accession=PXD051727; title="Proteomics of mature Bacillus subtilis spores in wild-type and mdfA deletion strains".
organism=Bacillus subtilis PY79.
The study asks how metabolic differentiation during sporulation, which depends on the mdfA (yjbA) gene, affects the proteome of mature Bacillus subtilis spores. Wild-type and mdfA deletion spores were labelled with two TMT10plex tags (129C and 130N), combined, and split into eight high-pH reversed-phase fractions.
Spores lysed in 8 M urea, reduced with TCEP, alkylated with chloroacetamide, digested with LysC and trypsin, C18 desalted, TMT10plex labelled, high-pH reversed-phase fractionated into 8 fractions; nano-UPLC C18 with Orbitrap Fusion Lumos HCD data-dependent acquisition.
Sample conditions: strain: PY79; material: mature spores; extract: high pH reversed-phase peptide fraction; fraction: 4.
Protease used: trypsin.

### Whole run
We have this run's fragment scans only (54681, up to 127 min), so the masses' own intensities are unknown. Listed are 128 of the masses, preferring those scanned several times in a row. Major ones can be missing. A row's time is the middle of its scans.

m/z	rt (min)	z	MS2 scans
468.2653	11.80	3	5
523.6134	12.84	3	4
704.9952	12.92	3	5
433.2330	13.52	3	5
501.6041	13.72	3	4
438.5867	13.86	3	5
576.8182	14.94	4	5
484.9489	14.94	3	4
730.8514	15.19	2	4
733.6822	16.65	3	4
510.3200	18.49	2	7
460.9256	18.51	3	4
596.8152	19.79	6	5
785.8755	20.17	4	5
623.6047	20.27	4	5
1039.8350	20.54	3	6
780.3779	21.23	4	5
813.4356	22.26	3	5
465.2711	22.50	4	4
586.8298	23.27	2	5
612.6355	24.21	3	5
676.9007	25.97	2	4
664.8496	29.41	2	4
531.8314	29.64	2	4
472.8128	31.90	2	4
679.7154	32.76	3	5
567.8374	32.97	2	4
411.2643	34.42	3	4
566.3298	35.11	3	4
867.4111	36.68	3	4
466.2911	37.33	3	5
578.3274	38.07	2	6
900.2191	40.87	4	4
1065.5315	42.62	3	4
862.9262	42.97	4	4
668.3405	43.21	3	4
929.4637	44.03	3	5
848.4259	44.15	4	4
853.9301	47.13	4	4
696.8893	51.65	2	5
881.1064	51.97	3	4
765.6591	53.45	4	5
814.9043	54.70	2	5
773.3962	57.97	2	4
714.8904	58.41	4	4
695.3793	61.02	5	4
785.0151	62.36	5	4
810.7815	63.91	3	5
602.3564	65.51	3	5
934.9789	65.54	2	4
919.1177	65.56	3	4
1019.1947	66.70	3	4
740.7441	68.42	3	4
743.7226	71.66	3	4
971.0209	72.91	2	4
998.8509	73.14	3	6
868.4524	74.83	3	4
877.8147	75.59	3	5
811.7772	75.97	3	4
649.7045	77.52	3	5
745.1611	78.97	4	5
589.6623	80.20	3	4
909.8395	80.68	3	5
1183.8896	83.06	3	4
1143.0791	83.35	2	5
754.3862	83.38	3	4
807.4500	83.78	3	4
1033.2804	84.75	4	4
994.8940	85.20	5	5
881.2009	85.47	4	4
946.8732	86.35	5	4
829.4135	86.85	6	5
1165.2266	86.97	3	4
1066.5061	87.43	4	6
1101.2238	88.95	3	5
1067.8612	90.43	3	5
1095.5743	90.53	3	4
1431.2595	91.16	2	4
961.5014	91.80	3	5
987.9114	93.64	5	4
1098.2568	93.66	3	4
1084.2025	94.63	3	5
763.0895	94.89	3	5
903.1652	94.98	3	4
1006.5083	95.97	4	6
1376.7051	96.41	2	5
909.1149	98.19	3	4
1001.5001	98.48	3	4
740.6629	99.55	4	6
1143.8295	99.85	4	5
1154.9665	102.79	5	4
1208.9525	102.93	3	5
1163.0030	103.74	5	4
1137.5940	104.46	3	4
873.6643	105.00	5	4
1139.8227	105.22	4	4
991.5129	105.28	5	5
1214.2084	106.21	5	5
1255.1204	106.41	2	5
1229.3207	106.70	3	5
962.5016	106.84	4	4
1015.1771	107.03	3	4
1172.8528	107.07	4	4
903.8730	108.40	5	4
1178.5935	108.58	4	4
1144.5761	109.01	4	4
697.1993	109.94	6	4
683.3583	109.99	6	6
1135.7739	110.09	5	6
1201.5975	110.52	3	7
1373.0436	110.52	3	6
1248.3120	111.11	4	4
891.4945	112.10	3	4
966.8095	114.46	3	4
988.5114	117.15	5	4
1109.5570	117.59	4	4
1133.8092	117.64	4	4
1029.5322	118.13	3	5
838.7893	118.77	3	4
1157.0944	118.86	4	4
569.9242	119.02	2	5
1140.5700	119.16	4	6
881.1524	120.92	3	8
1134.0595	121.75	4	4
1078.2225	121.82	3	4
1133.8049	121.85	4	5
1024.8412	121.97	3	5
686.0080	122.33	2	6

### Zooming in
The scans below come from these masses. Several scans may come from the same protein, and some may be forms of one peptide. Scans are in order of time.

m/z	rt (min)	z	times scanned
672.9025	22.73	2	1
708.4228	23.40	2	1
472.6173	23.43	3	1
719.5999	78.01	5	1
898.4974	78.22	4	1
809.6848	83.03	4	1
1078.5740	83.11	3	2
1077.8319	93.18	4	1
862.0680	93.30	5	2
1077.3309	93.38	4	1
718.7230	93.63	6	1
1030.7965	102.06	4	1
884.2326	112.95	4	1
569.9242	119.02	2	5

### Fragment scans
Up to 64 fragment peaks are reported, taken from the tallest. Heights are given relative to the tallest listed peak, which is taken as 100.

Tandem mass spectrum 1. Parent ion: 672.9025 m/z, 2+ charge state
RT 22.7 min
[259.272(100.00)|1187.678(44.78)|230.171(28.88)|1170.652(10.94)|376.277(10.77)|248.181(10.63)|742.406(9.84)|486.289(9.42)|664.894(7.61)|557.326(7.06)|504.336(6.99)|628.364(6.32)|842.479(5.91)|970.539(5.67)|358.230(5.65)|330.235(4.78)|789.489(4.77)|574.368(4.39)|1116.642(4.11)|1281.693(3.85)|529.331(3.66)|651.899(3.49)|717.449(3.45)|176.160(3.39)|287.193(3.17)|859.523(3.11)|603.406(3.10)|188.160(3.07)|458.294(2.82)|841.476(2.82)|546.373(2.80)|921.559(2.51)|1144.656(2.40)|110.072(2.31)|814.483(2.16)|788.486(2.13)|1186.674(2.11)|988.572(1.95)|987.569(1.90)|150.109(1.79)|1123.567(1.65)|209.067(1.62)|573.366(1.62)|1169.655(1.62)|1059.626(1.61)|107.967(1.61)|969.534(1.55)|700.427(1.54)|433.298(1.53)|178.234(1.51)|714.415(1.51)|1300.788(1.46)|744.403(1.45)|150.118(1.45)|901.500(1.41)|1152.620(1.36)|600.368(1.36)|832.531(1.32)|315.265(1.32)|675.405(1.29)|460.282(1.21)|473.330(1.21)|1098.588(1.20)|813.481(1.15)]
Assignment: [+229.1629]-GAQAANVQK[+229.1629]
Confidence: near certain
Protein: Cold shock protein CspC (cspC, P39158)
What each peak is: 230.17 tag ion | 287.19 b1 | 330.24 a2 | 358.23 b2 | 376.28 y1 | 458.29 a3 | 486.29 b3 | 504.34 y2 | 529.33 a4 | 557.33 b4 | 600.37 a5 | 603.41 y3 | 628.36 b5 | 700.43 y4-NH3 | 714.42 a6 | 717.45 y4 | 742.41 b6 | 788.49 y5 | 813.48 a7 | 841.48 b7 | 859.52 y6 | 969.53 b8

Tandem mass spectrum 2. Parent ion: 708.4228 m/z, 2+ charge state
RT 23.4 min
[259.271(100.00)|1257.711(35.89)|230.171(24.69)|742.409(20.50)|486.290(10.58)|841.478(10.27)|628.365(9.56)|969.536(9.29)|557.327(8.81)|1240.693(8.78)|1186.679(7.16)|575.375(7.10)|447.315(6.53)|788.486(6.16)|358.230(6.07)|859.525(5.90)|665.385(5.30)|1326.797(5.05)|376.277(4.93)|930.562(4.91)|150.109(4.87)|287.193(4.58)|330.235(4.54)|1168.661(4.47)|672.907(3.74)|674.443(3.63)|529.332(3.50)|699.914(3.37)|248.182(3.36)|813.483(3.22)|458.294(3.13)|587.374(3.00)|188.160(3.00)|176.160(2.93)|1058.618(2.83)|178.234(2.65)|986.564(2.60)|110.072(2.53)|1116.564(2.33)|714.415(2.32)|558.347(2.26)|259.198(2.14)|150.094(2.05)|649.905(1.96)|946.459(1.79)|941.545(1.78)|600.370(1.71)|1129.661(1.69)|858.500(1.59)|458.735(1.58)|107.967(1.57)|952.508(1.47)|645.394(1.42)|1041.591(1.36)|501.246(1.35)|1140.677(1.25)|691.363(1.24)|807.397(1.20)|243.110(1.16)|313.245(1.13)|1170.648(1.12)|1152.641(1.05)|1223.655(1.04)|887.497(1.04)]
Compared with scan 1, the neutral mass is about 71.04 Da heavier. Recurring here: scan 1's b1, b2, b3, b4, b5, b6, b7 and b8. Shifted by that mass: scan 1's y1 to 447.32 (y2 here), y2 to 575.38 (y3 here), y3 to 674.44 (y4 here), y4 to 788.49 (y5 here), y5 to 859.53 (y6 here).
Assignment: [+229.1629]-GAQAANVQK[+229.1629]A
Confidence: near certain
Protein: Cold shock protein CspC (cspC, P39158)
What each peak is: 230.17 tag ion | 259.20 a1 | 287.19 b1 | 330.24 a2 | 358.23 b2 | 447.32 y2 | 458.29 a3 | 486.29 b3 | 529.33 a4 | 557.33 b4 | 558.35 y3-NH3 | 575.38 y3 | 600.37 a5 | 628.37 b5 | 674.44 y4 | 699.91 parent-NH3++ | 714.42 a6 | 742.41 b6 | 788.49 y5 | 813.48 a7 | 841.48 b7 | 859.53 y6 | 930.56 y7 | 941.55 a8 | 952.51 b8-NH3 | 969.54 b8 | 1041.59 y8-NH3 | 1058.62 y8 | 1129.66 y9 | 1326.80 b9

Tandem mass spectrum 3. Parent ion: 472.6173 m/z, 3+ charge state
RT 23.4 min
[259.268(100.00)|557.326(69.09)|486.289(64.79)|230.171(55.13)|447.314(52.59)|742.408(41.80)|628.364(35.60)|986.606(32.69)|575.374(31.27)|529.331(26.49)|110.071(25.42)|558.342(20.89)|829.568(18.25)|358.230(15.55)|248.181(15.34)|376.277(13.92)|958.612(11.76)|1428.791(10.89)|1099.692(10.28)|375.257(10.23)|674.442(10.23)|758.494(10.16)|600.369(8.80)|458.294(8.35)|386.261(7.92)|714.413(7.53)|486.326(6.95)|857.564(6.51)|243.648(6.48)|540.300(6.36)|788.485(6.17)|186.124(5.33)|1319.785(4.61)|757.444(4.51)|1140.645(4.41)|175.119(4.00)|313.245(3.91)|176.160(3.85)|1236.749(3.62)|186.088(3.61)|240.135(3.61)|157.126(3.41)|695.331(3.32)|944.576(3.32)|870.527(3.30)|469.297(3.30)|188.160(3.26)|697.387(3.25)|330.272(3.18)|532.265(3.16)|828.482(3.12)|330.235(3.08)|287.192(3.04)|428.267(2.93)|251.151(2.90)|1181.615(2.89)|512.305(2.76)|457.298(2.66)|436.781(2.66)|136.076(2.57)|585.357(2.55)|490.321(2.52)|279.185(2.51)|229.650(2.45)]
Same neutral mass as scan 2, in a different charge state and at about the same time. Recurring here: that scan's b3, b4, b5, b6, y2, y3, y4 and y5.
Assignment: [+229.1629]-GAQAANVQK[+229.1629]A
Confidence: near certain
Protein: Cold shock protein CspC (cspC, P39158)
What each peak is: 186.09 AN internal | 230.17 tag ion | 287.19 b1 | 330.24 a2 | 358.23 b2 | 447.31 y2 | 458.29 a3 | 486.29 b3 | 486.33 QK[+229.1629] internal | 529.33 a4 | 540.30 b4-NH3 | 557.33 b4 | 558.34 y3-NH3 | 575.37 y3 | 600.37 a5 | 628.36 b5 | 674.44 y4 | 714.41 a6 | 742.41 b6 | 788.49 y5

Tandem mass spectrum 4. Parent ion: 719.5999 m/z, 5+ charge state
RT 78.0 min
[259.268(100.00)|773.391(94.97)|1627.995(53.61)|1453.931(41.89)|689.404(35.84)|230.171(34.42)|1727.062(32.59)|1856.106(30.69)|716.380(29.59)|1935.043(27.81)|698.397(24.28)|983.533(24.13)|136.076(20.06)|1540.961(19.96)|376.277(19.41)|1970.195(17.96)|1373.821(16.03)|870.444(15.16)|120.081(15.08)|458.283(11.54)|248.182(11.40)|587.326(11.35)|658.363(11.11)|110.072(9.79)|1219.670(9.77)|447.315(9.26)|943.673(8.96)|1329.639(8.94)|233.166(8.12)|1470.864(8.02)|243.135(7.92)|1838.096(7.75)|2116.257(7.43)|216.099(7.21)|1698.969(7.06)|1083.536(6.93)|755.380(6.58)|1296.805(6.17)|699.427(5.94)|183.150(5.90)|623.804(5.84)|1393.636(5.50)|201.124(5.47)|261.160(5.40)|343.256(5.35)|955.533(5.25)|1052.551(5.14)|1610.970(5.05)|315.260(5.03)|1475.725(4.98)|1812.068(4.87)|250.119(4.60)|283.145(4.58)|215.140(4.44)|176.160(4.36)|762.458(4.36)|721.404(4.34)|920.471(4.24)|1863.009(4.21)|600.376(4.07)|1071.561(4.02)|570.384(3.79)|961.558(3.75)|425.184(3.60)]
Assignment: [+229.1629]-LDEADPISQNYFLEVSSPGAERPLK[+229.1629]K[+229.1629] with an M+3 precursor
Confidence: very likely
Protein: Ribosome maturation factor RimP (rimP, P32726)
What each peak is: 120.08 F immonium | 136.08 Y immonium | 201.12 IS internal | 215.14 LE-CO internal | 216.10 SQ internal | 230.17 tag ion | 233.17 FL-CO internal | 243.14 LE internal | 261.16 FL internal | 315.26 a1 | 343.26 b1 | 376.28 y1 | 425.18 NYF internal | 458.28 b2 | 587.33 b3 | 658.36 b4 | 755.38 b5-H2O | 773.39 b5 | 870.44 b6 | 943.67 y4 | 955.53 a7 | 983.53 b7 | 1052.55 b8-H2O | 1453.93 y9 | 1475.73 b11 | 1540.96 y10 | 1610.97 y11-NH3 | 1628.00 y11 | 1727.06 y12 | 1838.10 y13-H2O | 1856.11 y13 | 2116.26 y15

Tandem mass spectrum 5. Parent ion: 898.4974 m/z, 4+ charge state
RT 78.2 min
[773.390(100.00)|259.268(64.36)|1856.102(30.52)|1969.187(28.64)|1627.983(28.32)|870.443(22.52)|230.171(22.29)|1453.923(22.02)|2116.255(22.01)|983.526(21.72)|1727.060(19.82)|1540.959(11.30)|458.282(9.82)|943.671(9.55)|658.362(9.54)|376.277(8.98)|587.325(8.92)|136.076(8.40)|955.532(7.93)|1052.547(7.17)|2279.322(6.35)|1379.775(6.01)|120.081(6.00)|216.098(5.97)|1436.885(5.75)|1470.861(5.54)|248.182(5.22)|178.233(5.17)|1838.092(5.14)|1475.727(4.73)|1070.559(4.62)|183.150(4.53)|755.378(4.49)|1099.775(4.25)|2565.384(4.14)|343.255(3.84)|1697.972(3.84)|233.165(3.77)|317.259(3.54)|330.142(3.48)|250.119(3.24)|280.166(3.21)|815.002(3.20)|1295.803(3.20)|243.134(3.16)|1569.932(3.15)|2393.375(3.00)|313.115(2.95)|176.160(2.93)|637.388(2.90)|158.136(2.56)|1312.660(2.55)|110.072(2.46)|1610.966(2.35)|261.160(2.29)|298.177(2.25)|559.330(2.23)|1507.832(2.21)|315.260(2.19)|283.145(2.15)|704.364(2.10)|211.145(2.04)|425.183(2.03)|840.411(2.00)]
Assignment: [+229.1629]-LDEADPISQNYFLEVSSPGAERPLK[+229.1629]K[+229.1629]
Confidence: near certain
Protein: Ribosome maturation factor RimP (rimP, P32726)
What each peak is: 120.08 F immonium | 136.08 Y immonium | 183.15 PI-CO internal | 211.15 PI internal | 216.10 SQ internal | 230.17 tag ion | 233.17 FL-CO internal | 243.13 LE internal | 261.16 FL internal | 280.17 PIS-H2O internal | 298.18 PIS internal | 315.26 a1 | 330.14 SQN internal | 343.26 b1 | 376.28 y1 | 425.18 NYF internal | 458.28 b2 | 559.33 a3 | 587.33 b3 | 658.36 b4 | 755.38 b5-H2O | 773.39 b5 | 870.44 b6 | 943.67 y4 | 955.53 a7 | 983.53 b7 | 1052.55 b8-H2O | 1070.56 b8 | 1099.78 y5 | 1312.66 b10 | 1453.92 y9 | 1475.73 b11 | 1540.96 y10 | 1610.97 y11-NH3 | 1627.98 y11 | 1727.06 y12 | 1838.09 y13-H2O | 1856.10 y13 | 1969.19 y14 | 2116.26 y15 | 2279.32 y16 | 2393.38 y17

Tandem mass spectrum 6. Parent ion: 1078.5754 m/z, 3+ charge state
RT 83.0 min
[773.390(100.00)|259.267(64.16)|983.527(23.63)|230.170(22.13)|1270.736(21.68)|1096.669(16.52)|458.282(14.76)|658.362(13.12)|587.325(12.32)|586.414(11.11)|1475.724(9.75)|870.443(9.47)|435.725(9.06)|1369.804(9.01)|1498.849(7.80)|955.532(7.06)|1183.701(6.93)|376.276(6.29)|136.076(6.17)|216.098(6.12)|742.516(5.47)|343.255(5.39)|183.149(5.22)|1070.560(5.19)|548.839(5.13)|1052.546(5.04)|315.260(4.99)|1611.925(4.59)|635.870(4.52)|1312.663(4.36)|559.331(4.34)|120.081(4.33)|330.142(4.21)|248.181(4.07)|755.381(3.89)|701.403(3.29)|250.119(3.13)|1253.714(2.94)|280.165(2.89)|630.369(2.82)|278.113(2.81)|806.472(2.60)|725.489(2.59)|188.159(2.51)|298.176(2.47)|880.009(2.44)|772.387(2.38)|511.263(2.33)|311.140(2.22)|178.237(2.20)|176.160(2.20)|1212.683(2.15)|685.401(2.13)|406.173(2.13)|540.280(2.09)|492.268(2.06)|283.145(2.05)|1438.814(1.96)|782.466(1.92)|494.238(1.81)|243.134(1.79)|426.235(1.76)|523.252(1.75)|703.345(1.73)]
Relative to scan 5, this peptide measures about 357.26 Da lighter. Shared peaks include scan 5's b4, b5, b6, b7, b8, b10, b11 and y1. Moved by the same mass: scan 5's y4 to 586.41 (y3 here), y5 to 742.52 (y4 here), y9 to 1096.67 (y8 here), y10 to 1183.70 (y9 here), y11 to 1270.74 (y10 here).
Assignment: [+229.1629]-LDEADPISQNYFLEVSSPGAERPLK[+229.1629]
Confidence: near certain
Protein: Ribosome maturation factor RimP (rimP, P32726)
What each peak is: 120.08 F immonium | 136.08 Y immonium | 216.10 SQ internal | 230.17 tag ion | 243.13 LE internal | 250.12 NY-CO internal | 278.11 NY internal | 280.17 PIS-H2O internal | 283.15 YF-CO internal | 298.18 PIS internal | 311.14 YF internal | 315.26 a1 | 330.14 SQN internal | 343.26 b1 | 376.28 y1 | 406.17 QNY internal | 426.24 PISQ internal | 458.28 b2 | 511.26 PGAER internal | 540.28 PISQN internal | 548.84 y8++ | 559.33 a3 | 586.41 y3 | 587.33 b3 | 630.37 a4 | 635.87 y10++ | 658.36 b4 | 685.40 y11++ | 703.35 PISQNY internal | 725.49 y4-NH3 | 742.52 y4 | 755.38 b5-H2O | 773.39 b5 | 806.47 y13++ | 870.44 b6 | 880.01 y14++ | 955.53 a7 | 983.53 b7 | 1052.55 b8-H2O | 1070.56 b8 | 1096.67 y8 | 1183.70 y9 | 1253.71 y10-NH3 | 1270.74 y10 | 1312.66 b10 | 1369.80 y11 | 1475.72 b11 | 1498.85 y12 | 1611.93 y13

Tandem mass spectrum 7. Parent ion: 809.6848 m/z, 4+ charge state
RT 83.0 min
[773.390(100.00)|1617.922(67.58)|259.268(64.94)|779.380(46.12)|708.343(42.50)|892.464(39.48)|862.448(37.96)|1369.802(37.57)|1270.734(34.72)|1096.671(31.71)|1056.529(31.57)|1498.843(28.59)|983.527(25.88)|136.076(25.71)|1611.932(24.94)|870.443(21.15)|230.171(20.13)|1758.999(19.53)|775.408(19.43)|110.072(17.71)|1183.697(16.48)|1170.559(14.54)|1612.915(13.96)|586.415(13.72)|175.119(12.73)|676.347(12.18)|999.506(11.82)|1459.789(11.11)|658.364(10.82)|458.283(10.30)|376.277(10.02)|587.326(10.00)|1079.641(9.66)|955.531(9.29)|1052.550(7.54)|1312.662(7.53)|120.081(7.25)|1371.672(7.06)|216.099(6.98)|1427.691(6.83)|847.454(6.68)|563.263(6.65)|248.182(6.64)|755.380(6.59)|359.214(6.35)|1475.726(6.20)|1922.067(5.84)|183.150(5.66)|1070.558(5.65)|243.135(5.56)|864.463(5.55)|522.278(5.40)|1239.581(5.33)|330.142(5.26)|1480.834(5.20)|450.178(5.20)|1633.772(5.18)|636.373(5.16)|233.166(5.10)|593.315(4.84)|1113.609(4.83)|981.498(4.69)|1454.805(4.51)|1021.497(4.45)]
Assignment: [+229.1629]-LDEADPISQNYFLEVSSPGAERPLK[+229.1629] with an M+2 precursor
Confidence: near certain
Protein: Ribosome maturation factor RimP (rimP, P32726)
What each peak is: 120.08 F immonium | 136.08 Y immonium | 216.10 SQ internal | 230.17 tag ion | 243.14 LE internal | 330.14 SQN internal | 376.28 y1 | 458.28 b2 | 586.42 y3 | 587.33 b3 | 658.36 b4 | 755.38 b5-H2O | 773.39 b5 | 870.44 b6 | 955.53 a7 | 983.53 b7 | 1052.55 b8-H2O | 1070.56 b8 | 1079.64 y8-NH3 | 1096.67 y8 | 1183.70 y9 | 1270.73 y10 | 1312.66 b10 | 1369.80 y11 | 1475.73 b11 | 1480.83 y12-H2O | 1498.84 y12 | 1611.93 y13 | 1759.00 y14 | 1922.07 y15

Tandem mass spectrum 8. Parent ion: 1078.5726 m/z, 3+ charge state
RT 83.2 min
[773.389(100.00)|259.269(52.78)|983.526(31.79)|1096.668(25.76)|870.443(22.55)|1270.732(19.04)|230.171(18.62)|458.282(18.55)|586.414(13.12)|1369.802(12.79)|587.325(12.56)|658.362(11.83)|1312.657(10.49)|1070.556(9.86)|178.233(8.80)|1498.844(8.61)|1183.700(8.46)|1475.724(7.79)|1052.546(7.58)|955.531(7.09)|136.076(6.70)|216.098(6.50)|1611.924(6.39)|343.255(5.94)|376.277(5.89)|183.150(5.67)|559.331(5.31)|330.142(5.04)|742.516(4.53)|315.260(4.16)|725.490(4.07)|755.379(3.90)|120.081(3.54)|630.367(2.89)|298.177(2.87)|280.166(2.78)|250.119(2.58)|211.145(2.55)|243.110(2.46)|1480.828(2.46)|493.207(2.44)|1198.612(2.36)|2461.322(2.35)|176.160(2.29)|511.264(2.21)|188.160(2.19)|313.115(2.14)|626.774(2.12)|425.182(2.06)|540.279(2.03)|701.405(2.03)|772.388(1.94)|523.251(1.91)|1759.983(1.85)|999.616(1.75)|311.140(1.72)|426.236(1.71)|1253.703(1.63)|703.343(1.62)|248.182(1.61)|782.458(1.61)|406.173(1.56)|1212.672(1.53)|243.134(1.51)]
Same precursor as scan 6 and at about the same time. Recurring here: scan 6's y3, y4, y8, y9, y10, y11, y12 and y13.
Assignment: [+229.1629]-LDEADPISQNYFLEVSSPGAERPLK[+229.1629]
Confidence: near certain
Protein: Ribosome maturation factor RimP (rimP, P32726)
What each peak is: 120.08 F immonium | 136.08 Y immonium | 183.15 PI-CO internal | 211.15 PI internal | 216.10 SQ internal | 230.17 tag ion | 243.11 QN internal | 243.13 LE internal | 280.17 PIS-H2O internal | 298.18 PIS internal | 311.14 YF internal | 315.26 a1 | 330.14 SQN internal | 343.26 b1 | 376.28 y1 | 406.17 QNY internal | 425.18 NYF internal | 426.24 PISQ internal | 458.28 b2 | 493.21 SQNY internal | 511.26 PGAER internal | 540.28 PISQN internal | 559.33 a3 | 586.41 y3 | 587.33 b3 | 630.37 a4 | 658.36 b4 | 703.34 PISQNY internal | 725.49 y4-NH3 | 742.52 y4 | 755.38 b5-H2O | 773.39 b5 | 870.44 b6 | 955.53 a7 | 983.53 b7 | 999.62 y7 | 1052.55 b8-H2O | 1070.56 b8 | 1096.67 y8 | 1183.70 y9 | 1198.61 b9 | 1253.70 y10-NH3 | 1270.73 y10 | 1312.66 b10 | 1369.80 y11 | 1475.72 b11 | 1480.83 y12-H2O | 1498.84 y12 | 1611.92 y13 | 2461.32 y20

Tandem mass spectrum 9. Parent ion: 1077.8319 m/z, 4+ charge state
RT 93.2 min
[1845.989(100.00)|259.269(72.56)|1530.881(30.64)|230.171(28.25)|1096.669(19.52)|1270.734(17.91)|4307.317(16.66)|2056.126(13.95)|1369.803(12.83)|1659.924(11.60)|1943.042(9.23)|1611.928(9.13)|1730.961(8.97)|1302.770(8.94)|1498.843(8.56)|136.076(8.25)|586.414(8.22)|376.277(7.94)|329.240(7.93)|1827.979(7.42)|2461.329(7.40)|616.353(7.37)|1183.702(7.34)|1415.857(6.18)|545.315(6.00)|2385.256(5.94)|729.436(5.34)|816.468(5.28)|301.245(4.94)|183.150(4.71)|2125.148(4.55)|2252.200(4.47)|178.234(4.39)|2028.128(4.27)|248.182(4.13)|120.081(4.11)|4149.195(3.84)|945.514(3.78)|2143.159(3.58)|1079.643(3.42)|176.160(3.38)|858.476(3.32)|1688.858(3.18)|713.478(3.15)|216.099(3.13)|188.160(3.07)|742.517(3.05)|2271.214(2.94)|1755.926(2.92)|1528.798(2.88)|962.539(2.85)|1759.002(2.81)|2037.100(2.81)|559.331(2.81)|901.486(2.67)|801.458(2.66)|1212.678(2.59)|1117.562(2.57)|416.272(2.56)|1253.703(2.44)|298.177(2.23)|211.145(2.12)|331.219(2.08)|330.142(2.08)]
Assignment: [+229.1629]-VSEALSEK[+229.1629]LDEADPISQNYFLEVSSPGAERPLK[+229.1629] with an M+2 precursor
Confidence: very likely
Protein: Ribosome maturation factor RimP (rimP, P32726)
What each peak is: 120.08 F immonium | 136.08 Y immonium | 183.15 PI-CO internal | 211.15 PI internal | 216.10 SQ internal | 230.17 tag ion | 298.18 PIS internal | 301.25 a1 | 329.24 b1 | 330.14 SQN internal | 376.28 y1 | 416.27 b2 | 545.32 b3 | 586.41 y3 | 616.35 b4 | 729.44 b5 | 742.52 y4 | 816.47 b6 | 945.51 b7 | 1079.64 y8-NH3 | 1096.67 y8 | 1183.70 y9 | 1253.70 y10-NH3 | 1270.73 y10 | 1302.77 b8 | 1369.80 y11 | 1415.86 b9 | 1498.84 y12 | 1530.88 b10 | 1611.93 y13 | 1659.92 b11 | 1730.96 b12 | 1759.00 y14 | 1827.98 b13-H2O | 1845.99 b13 | 1943.04 b14 | 2028.13 a15 | 2056.13 b15 | 2125.15 b16-H2O | 2143.16 b16 | 2271.21 b17 | 2385.26 b18 | 2461.33 y20

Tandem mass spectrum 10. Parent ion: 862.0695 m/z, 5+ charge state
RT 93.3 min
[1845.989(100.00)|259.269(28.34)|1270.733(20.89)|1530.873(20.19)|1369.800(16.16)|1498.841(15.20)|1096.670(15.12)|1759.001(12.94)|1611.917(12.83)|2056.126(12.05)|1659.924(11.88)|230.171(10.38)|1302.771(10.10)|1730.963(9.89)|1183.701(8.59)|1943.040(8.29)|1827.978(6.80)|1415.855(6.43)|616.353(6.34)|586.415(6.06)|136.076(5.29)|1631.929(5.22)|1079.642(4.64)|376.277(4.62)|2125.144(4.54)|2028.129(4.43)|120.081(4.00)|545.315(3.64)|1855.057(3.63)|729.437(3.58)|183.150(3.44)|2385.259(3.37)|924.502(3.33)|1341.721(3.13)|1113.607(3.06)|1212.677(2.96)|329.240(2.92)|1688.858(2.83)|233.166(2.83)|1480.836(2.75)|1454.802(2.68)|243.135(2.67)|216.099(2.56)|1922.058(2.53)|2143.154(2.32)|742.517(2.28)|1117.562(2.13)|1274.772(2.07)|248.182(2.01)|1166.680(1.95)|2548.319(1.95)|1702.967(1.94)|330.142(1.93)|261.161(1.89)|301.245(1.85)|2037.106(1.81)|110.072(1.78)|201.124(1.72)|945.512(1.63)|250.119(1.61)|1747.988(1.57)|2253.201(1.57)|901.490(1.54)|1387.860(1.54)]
Compared with scan 6, this peptide measures about 1072.61 Da heavier. Shared peaks include scan 6's y3, y4, y8, y9, y10, y11, y12 and y13. Moved by the same mass: scan 6's b1 to 1415.86 (b9 here), b2 to 1530.87 (b10 here), b3 to 1659.92 (b11 here), b4 to 1730.96 (b12 here), b5 to 1845.99 (b13 here).
Assignment: [+229.1629]-VSEALSEK[+229.1629]LDEADPISQNYFLEVSSPGAERPLK[+229.1629]
Confidence: near certain
Protein: Ribosome maturation factor RimP (rimP, P32726)
What each peak is: 120.08 F immonium | 136.08 Y immonium | 201.12 LS internal | 216.10 SQ internal | 230.17 tag ion | 233.17 FL-CO internal | 243.14 LE internal | 261.16 FL internal | 301.25 a1 | 329.24 b1 | 330.14 SQN internal | 376.28 y1 | 545.32 b3 | 586.42 y3 | 616.35 b4 | 729.44 b5 | 742.52 y4 | 945.51 b7 | 1079.64 y8-NH3 | 1096.67 y8 | 1166.68 y9-NH3 | 1183.70 y9 | 1270.73 y10 | 1274.77 a8 | 1302.77 b8 | 1369.80 y11 | 1387.86 a9 | 1415.86 b9 | 1480.84 y12-H2O | 1498.84 y12 | 1530.87 b10 | 1611.92 y13 | 1631.93 a11 | 1659.92 b11 | 1702.97 a12 | 1730.96 b12 | 1759.00 y14 | 1827.98 b13-H2O | 1845.99 b13 | 1922.06 y15 | 1943.04 b14 | 2028.13 a15 | 2056.13 b15 | 2125.14 b16-H2O | 2143.15 b16 | 2253.20 b17-H2O | 2385.26 b18 | 2548.32 b19

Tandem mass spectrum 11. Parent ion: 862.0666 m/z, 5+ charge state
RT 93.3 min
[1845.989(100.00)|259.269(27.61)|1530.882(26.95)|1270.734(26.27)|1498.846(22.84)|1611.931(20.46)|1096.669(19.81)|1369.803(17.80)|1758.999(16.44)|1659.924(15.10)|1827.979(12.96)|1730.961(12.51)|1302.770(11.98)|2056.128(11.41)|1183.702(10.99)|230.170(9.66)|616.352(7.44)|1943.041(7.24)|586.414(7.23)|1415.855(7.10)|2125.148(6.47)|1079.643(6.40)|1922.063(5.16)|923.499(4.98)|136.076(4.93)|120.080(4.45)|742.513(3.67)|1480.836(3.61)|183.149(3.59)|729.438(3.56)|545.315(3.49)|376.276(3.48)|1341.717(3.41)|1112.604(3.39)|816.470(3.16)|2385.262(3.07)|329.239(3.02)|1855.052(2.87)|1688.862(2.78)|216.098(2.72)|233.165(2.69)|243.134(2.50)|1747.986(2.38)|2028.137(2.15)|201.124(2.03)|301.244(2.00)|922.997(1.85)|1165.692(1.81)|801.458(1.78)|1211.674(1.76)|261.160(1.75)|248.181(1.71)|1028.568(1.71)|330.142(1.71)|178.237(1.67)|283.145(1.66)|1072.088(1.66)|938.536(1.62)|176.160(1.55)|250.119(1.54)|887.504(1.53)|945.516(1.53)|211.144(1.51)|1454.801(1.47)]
Same precursor as scan 10 and at about the same time. Recurring here: scan 10's y8, y9, y10, y11, y12, y13, y14 and y15.
Assignment: [+229.1629]-VSEALSEK[+229.1629]LDEADPISQNYFLEVSSPGAERPLK[+229.1629]
Confidence: near certain
Protein: Ribosome maturation factor RimP (rimP, P32726)
What each peak is: 120.08 F immonium | 136.08 Y immonium | 183.15 PI-CO internal | 201.12 LS internal | 211.14 PI internal | 216.10 SQ internal | 230.17 tag ion | 233.17 FL-CO internal | 243.13 LE internal | 261.16 FL internal | 301.24 a1 | 329.24 b1 | 330.14 SQN internal | 376.28 y1 | 545.32 b3 | 586.41 y3 | 616.35 b4 | 729.44 b5 | 742.51 y4 | 816.47 b6 | 923.50 b13++ | 945.52 b7 | 1028.57 b15++ | 1072.09 b16++ | 1079.64 y8-NH3 | 1096.67 y8 | 1165.69 y9-H2O | 1183.70 y9 | 1270.73 y10 | 1302.77 b8 | 1369.80 y11 | 1415.86 b9 | 1480.84 y12-H2O | 1498.85 y12 | 1530.88 b10 | 1611.93 y13 | 1659.92 b11 | 1730.96 b12 | 1759.00 y14 | 1827.98 b13-H2O | 1845.99 b13 | 1922.06 y15 | 1943.04 b14 | 2028.14 a15 | 2056.13 b15 | 2125.15 b16-H2O | 2385.26 b18

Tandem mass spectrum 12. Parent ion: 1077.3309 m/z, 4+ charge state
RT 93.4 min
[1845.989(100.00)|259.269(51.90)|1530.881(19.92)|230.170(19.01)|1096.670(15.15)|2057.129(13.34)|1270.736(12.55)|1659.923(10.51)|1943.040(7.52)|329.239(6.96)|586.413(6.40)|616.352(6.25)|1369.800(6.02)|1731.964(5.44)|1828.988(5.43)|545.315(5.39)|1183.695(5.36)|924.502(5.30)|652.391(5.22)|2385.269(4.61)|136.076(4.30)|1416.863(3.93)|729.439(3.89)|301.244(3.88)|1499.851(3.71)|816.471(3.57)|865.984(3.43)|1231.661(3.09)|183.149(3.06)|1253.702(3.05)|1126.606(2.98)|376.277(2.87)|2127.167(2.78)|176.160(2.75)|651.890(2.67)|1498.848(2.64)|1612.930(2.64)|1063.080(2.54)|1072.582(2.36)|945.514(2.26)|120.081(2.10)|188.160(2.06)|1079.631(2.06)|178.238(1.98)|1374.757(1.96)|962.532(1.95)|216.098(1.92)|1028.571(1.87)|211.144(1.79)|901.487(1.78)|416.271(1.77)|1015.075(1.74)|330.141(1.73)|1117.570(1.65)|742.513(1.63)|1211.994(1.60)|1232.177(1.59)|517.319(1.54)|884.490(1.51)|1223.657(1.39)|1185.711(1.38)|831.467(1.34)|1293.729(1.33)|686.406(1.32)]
Same neutral mass as scan 11, in a different charge state and at about the same time. Recurring here: scan 11's y1, y3, y4, y8, y9, y10, y11 and y12.
Assignment: [+229.1629]-VSEALSEK[+229.1629]LDEADPISQNYFLEVSSPGAERPLK[+229.1629]
Confidence: near certain
Protein: Ribosome maturation factor RimP (rimP, P32726)
What each peak is: 120.08 F immonium | 136.08 Y immonium | 183.15 PI-CO internal | 211.14 PI internal | 216.10 SQ internal | 230.17 tag ion | 301.24 a1 | 329.24 b1 | 330.14 SQN internal | 376.28 y1 | 416.27 b2 | 517.32 a3 | 545.32 b3 | 586.41 y3 | 616.35 b4 | 651.89 b8++ | 729.44 b5 | 742.51 y4 | 816.47 b6 | 865.98 b12++ | 945.51 b7 | 1028.57 b15++ | 1063.08 b16-H2O++ | 1096.67 y8 | 1183.70 y9 | 1253.70 y10-NH3 | 1270.74 y10 | 1369.80 y11 | 1498.85 y12 | 1499.85 y12 iso1 | 1530.88 b10 | 1659.92 b11 | 1845.99 b13 | 1943.04 b14 | 2385.27 b18

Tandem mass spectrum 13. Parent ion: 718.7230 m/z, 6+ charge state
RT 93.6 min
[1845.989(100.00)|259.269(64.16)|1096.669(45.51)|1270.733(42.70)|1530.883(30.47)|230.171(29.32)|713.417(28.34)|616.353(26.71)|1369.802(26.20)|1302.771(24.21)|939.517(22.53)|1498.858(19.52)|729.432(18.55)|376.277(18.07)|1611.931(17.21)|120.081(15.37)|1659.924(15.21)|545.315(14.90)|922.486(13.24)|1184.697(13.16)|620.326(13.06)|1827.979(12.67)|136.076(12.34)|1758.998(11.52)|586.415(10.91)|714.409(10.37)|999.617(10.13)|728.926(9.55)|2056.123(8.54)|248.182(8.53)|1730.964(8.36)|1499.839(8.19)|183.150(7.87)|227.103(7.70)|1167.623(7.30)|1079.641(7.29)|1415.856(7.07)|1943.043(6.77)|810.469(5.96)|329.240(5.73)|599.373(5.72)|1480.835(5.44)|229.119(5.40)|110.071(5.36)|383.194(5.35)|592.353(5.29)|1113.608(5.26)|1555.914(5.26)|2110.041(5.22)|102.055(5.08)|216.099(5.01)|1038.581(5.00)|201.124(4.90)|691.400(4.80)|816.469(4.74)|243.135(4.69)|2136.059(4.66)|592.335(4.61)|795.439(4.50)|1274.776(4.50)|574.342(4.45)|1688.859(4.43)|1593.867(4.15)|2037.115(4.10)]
Assignment: [+229.1629]-VSEALSEK[+229.1629]LDEADPISQNYFLEVSSPGAERPLK[+229.1629] with an M+1 precursor
Confidence: likely
Other candidates: [+229.1629]-VSEALSEK[+229.1629]LDEADPISQN[+0.9840]YFLEVSSPGAERPLK[+229.1629] [long shot]; [+229.1629]-VSEALSEK[+229.1629]LDEADPISQ[+0.9840]NYFLEVSSPGAERPLK[+229.1629] [long shot]
The 1 Da shift has two readings: isotope or deamidation.
Protein: Ribosome maturation factor RimP (rimP, P32726)
What each peak is (first sequence): 102.06 E immonium | 120.08 F immonium | 136.08 Y immonium | 201.12 LS internal | 216.10 SQ internal | 229.12 LD internal | 230.17 tag ion | 243.14 LE internal | 329.24 b1 | 376.28 y1 | 545.32 b3 | 574.34 SEK[+229.1629] internal | 586.42 y3 | 592.35 y9++ | 616.35 b4 | 729.43 b5 | 816.47 b6 | 999.62 y7 | 1079.64 y8-NH3 | 1096.67 y8 | 1270.73 y10 | 1274.78 a8 | 1302.77 b8 | 1369.80 y11 | 1415.86 b9 | 1480.84 y12-H2O | 1498.86 y12 | 1530.88 b10 | 1611.93 y13 | 1659.92 b11 | 1730.96 b12 | 1759.00 y14 | 1827.98 b13-H2O | 1845.99 b13 | 1943.04 b14 | 2056.12 b15

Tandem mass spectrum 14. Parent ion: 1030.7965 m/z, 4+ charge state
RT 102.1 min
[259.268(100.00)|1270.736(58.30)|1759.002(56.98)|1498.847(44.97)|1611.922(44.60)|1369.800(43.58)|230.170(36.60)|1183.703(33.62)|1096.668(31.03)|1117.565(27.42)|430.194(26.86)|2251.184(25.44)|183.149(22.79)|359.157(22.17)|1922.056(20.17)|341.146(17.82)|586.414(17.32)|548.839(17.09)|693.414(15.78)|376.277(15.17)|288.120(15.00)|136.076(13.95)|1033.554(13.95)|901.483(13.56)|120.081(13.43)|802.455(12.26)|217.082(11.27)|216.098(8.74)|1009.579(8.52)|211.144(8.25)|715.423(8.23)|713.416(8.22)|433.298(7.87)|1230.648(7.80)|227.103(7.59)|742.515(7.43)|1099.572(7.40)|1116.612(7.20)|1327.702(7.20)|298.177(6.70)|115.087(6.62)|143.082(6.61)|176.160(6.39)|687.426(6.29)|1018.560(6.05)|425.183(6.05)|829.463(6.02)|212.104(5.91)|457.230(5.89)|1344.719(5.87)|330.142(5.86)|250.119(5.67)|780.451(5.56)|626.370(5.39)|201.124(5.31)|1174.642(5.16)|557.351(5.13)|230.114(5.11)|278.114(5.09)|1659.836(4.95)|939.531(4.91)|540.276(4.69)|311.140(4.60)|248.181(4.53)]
Compared with scan 12, this peptide measures about 186.14 Da lighter. Shared peaks include scan 12's y1, y3, y4, y8, y9, y10, y11 and y12.
Assignment: [+229.1629]-EALSEK[+229.1629]LDEADPISQNYFLEVSSPGAERPLK[+229.1629]
Confidence: very likely
Protein: Ribosome maturation factor RimP (rimP, P32726)
What each peak is: 120.08 F immonium | 136.08 Y immonium | 183.15 PI-CO internal | 201.12 LS internal | 211.14 PI internal | 216.10 SQ internal | 217.08 SE internal | 230.17 tag ion | 250.12 NY-CO internal | 278.11 NY internal | 298.18 PIS internal | 311.14 YF internal | 330.14 SQN internal | 376.28 y1 | 425.18 NYF internal | 540.28 PISQN internal | 548.84 y8++ | 586.41 y3 | 687.43 LSEK[+229.1629] internal | 715.42 EK[+229.1629]LD internal | 742.52 y4 | 1018.56 y16++ | 1096.67 y8 | 1183.70 y9 | 1270.74 y10 | 1369.80 y11 | 1498.85 y12 | 1611.92 y13 | 1759.00 y14 | 1922.06 y15 | 2251.18 y18

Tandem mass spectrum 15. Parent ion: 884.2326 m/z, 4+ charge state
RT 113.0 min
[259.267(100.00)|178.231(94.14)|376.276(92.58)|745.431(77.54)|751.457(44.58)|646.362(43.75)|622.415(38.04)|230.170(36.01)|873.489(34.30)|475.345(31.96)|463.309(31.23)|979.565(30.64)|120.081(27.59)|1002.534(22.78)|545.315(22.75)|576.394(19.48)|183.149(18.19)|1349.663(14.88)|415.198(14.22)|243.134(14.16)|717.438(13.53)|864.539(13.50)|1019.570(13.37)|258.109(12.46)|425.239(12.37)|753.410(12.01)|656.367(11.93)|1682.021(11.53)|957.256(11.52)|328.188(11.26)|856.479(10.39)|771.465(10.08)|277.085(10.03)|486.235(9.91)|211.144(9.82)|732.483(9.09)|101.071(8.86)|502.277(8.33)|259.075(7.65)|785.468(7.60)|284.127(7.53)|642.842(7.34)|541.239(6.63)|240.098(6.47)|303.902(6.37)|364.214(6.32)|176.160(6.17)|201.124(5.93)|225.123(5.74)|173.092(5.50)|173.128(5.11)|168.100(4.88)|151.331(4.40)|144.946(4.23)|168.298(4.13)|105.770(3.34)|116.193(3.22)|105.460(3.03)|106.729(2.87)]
Assignment: [+229.1629]-VTDTVQEM[+15.9949]AQPIVDSLQLELVDIEFVK[+229.1629]
Confidence: very likely
Protein: Ribosome maturation factor RimP (rimP, P32726)
What each peak is: 101.07 Q immonium | 120.08 F immonium | 173.13 TV-CO internal | 183.15 PI-CO internal | 201.12 TV internal | 211.14 PI internal | 225.12 LE-H2O internal | 230.17 tag ion | 240.10 QE-H2O internal | 243.13 LE internal | 258.11 QE internal | 259.08 EM[+15.9949]-H2O internal | 277.09 EM[+15.9949] internal | 328.19 IVD internal | 376.28 y1 | 425.24 PIVD internal | 475.35 y2 | 545.32 b3 | 622.42 y3 | 646.36 b4 | 717.44 a5 | 745.43 b5 | 751.46 y4 | 864.54 y5 | 873.49 b6 | 979.57 y6 | 1002.53 b7

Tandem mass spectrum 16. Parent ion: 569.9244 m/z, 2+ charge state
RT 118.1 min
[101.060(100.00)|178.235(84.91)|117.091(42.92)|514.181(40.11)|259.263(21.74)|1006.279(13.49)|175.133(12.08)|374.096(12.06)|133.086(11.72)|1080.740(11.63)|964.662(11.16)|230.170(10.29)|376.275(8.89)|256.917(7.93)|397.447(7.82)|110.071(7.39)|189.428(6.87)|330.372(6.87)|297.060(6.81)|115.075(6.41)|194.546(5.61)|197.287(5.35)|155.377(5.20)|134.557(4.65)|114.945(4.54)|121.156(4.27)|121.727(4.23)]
Assignment: unknown

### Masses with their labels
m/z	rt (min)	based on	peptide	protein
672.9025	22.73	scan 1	[+229.1629]-GAQAANVQK[+229.1629]	cspC
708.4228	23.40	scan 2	[+229.1629]-GAQAANVQK[+229.1629]A	cspC
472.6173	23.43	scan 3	[+229.1629]-GAQAANVQK[+229.1629]A	cspC
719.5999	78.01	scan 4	[+229.1629]-LDEADPISQNYFLEVSSPGAERPLK[+229.1629]K[+229.1629] with an M+3 precursor	rimP
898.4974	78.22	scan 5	[+229.1629]-LDEADPISQNYFLEVSSPGAERPLK[+229.1629]K[+229.1629]	rimP
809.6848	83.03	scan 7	[+229.1629]-LDEADPISQNYFLEVSSPGAERPLK[+229.1629] with an M+2 precursor	rimP
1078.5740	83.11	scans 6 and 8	[+229.1629]-LDEADPISQNYFLEVSSPGAERPLK[+229.1629]	rimP
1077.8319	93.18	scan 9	[+229.1629]-VSEALSEK[+229.1629]LDEADPISQNYFLEVSSPGAERPLK[+229.1629] with an M+2 precursor	rimP
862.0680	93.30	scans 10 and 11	[+229.1629]-VSEALSEK[+229.1629]LDEADPISQNYFLEVSSPGAERPLK[+229.1629]	rimP
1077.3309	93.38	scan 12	[+229.1629]-VSEALSEK[+229.1629]LDEADPISQNYFLEVSSPGAERPLK[+229.1629]	rimP
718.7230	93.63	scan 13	[+229.1629]-VSEALSEK[+229.1629]LDEADPISQNYFLEVSSPGAERPLK[+229.1629] with an M+1 precursor (uncertain)	rimP
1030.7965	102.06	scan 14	[+229.1629]-EALSEK[+229.1629]LDEADPISQNYFLEVSSPGAERPLK[+229.1629]	rimP
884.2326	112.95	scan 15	[+229.1629]-VTDTVQEM[+15.9949]AQPIVDSLQLELVDIEFVK[+229.1629]	rimP
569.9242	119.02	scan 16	unlabelled	-

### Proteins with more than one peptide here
- Scans 1, 2 and 3: 2 peptides of Cold shock protein CspC (cspC, P39158). These scans cover residues 57-66 of its 66 residues.
- Scans 4, 5, 6, 7, 8, 9, 10, 11, 12, 13, 14 and 15: 5 peptides of Ribosome maturation factor RimP (rimP, P32726). These scans cover residues 5-31 and 56-89 of its 156 residues.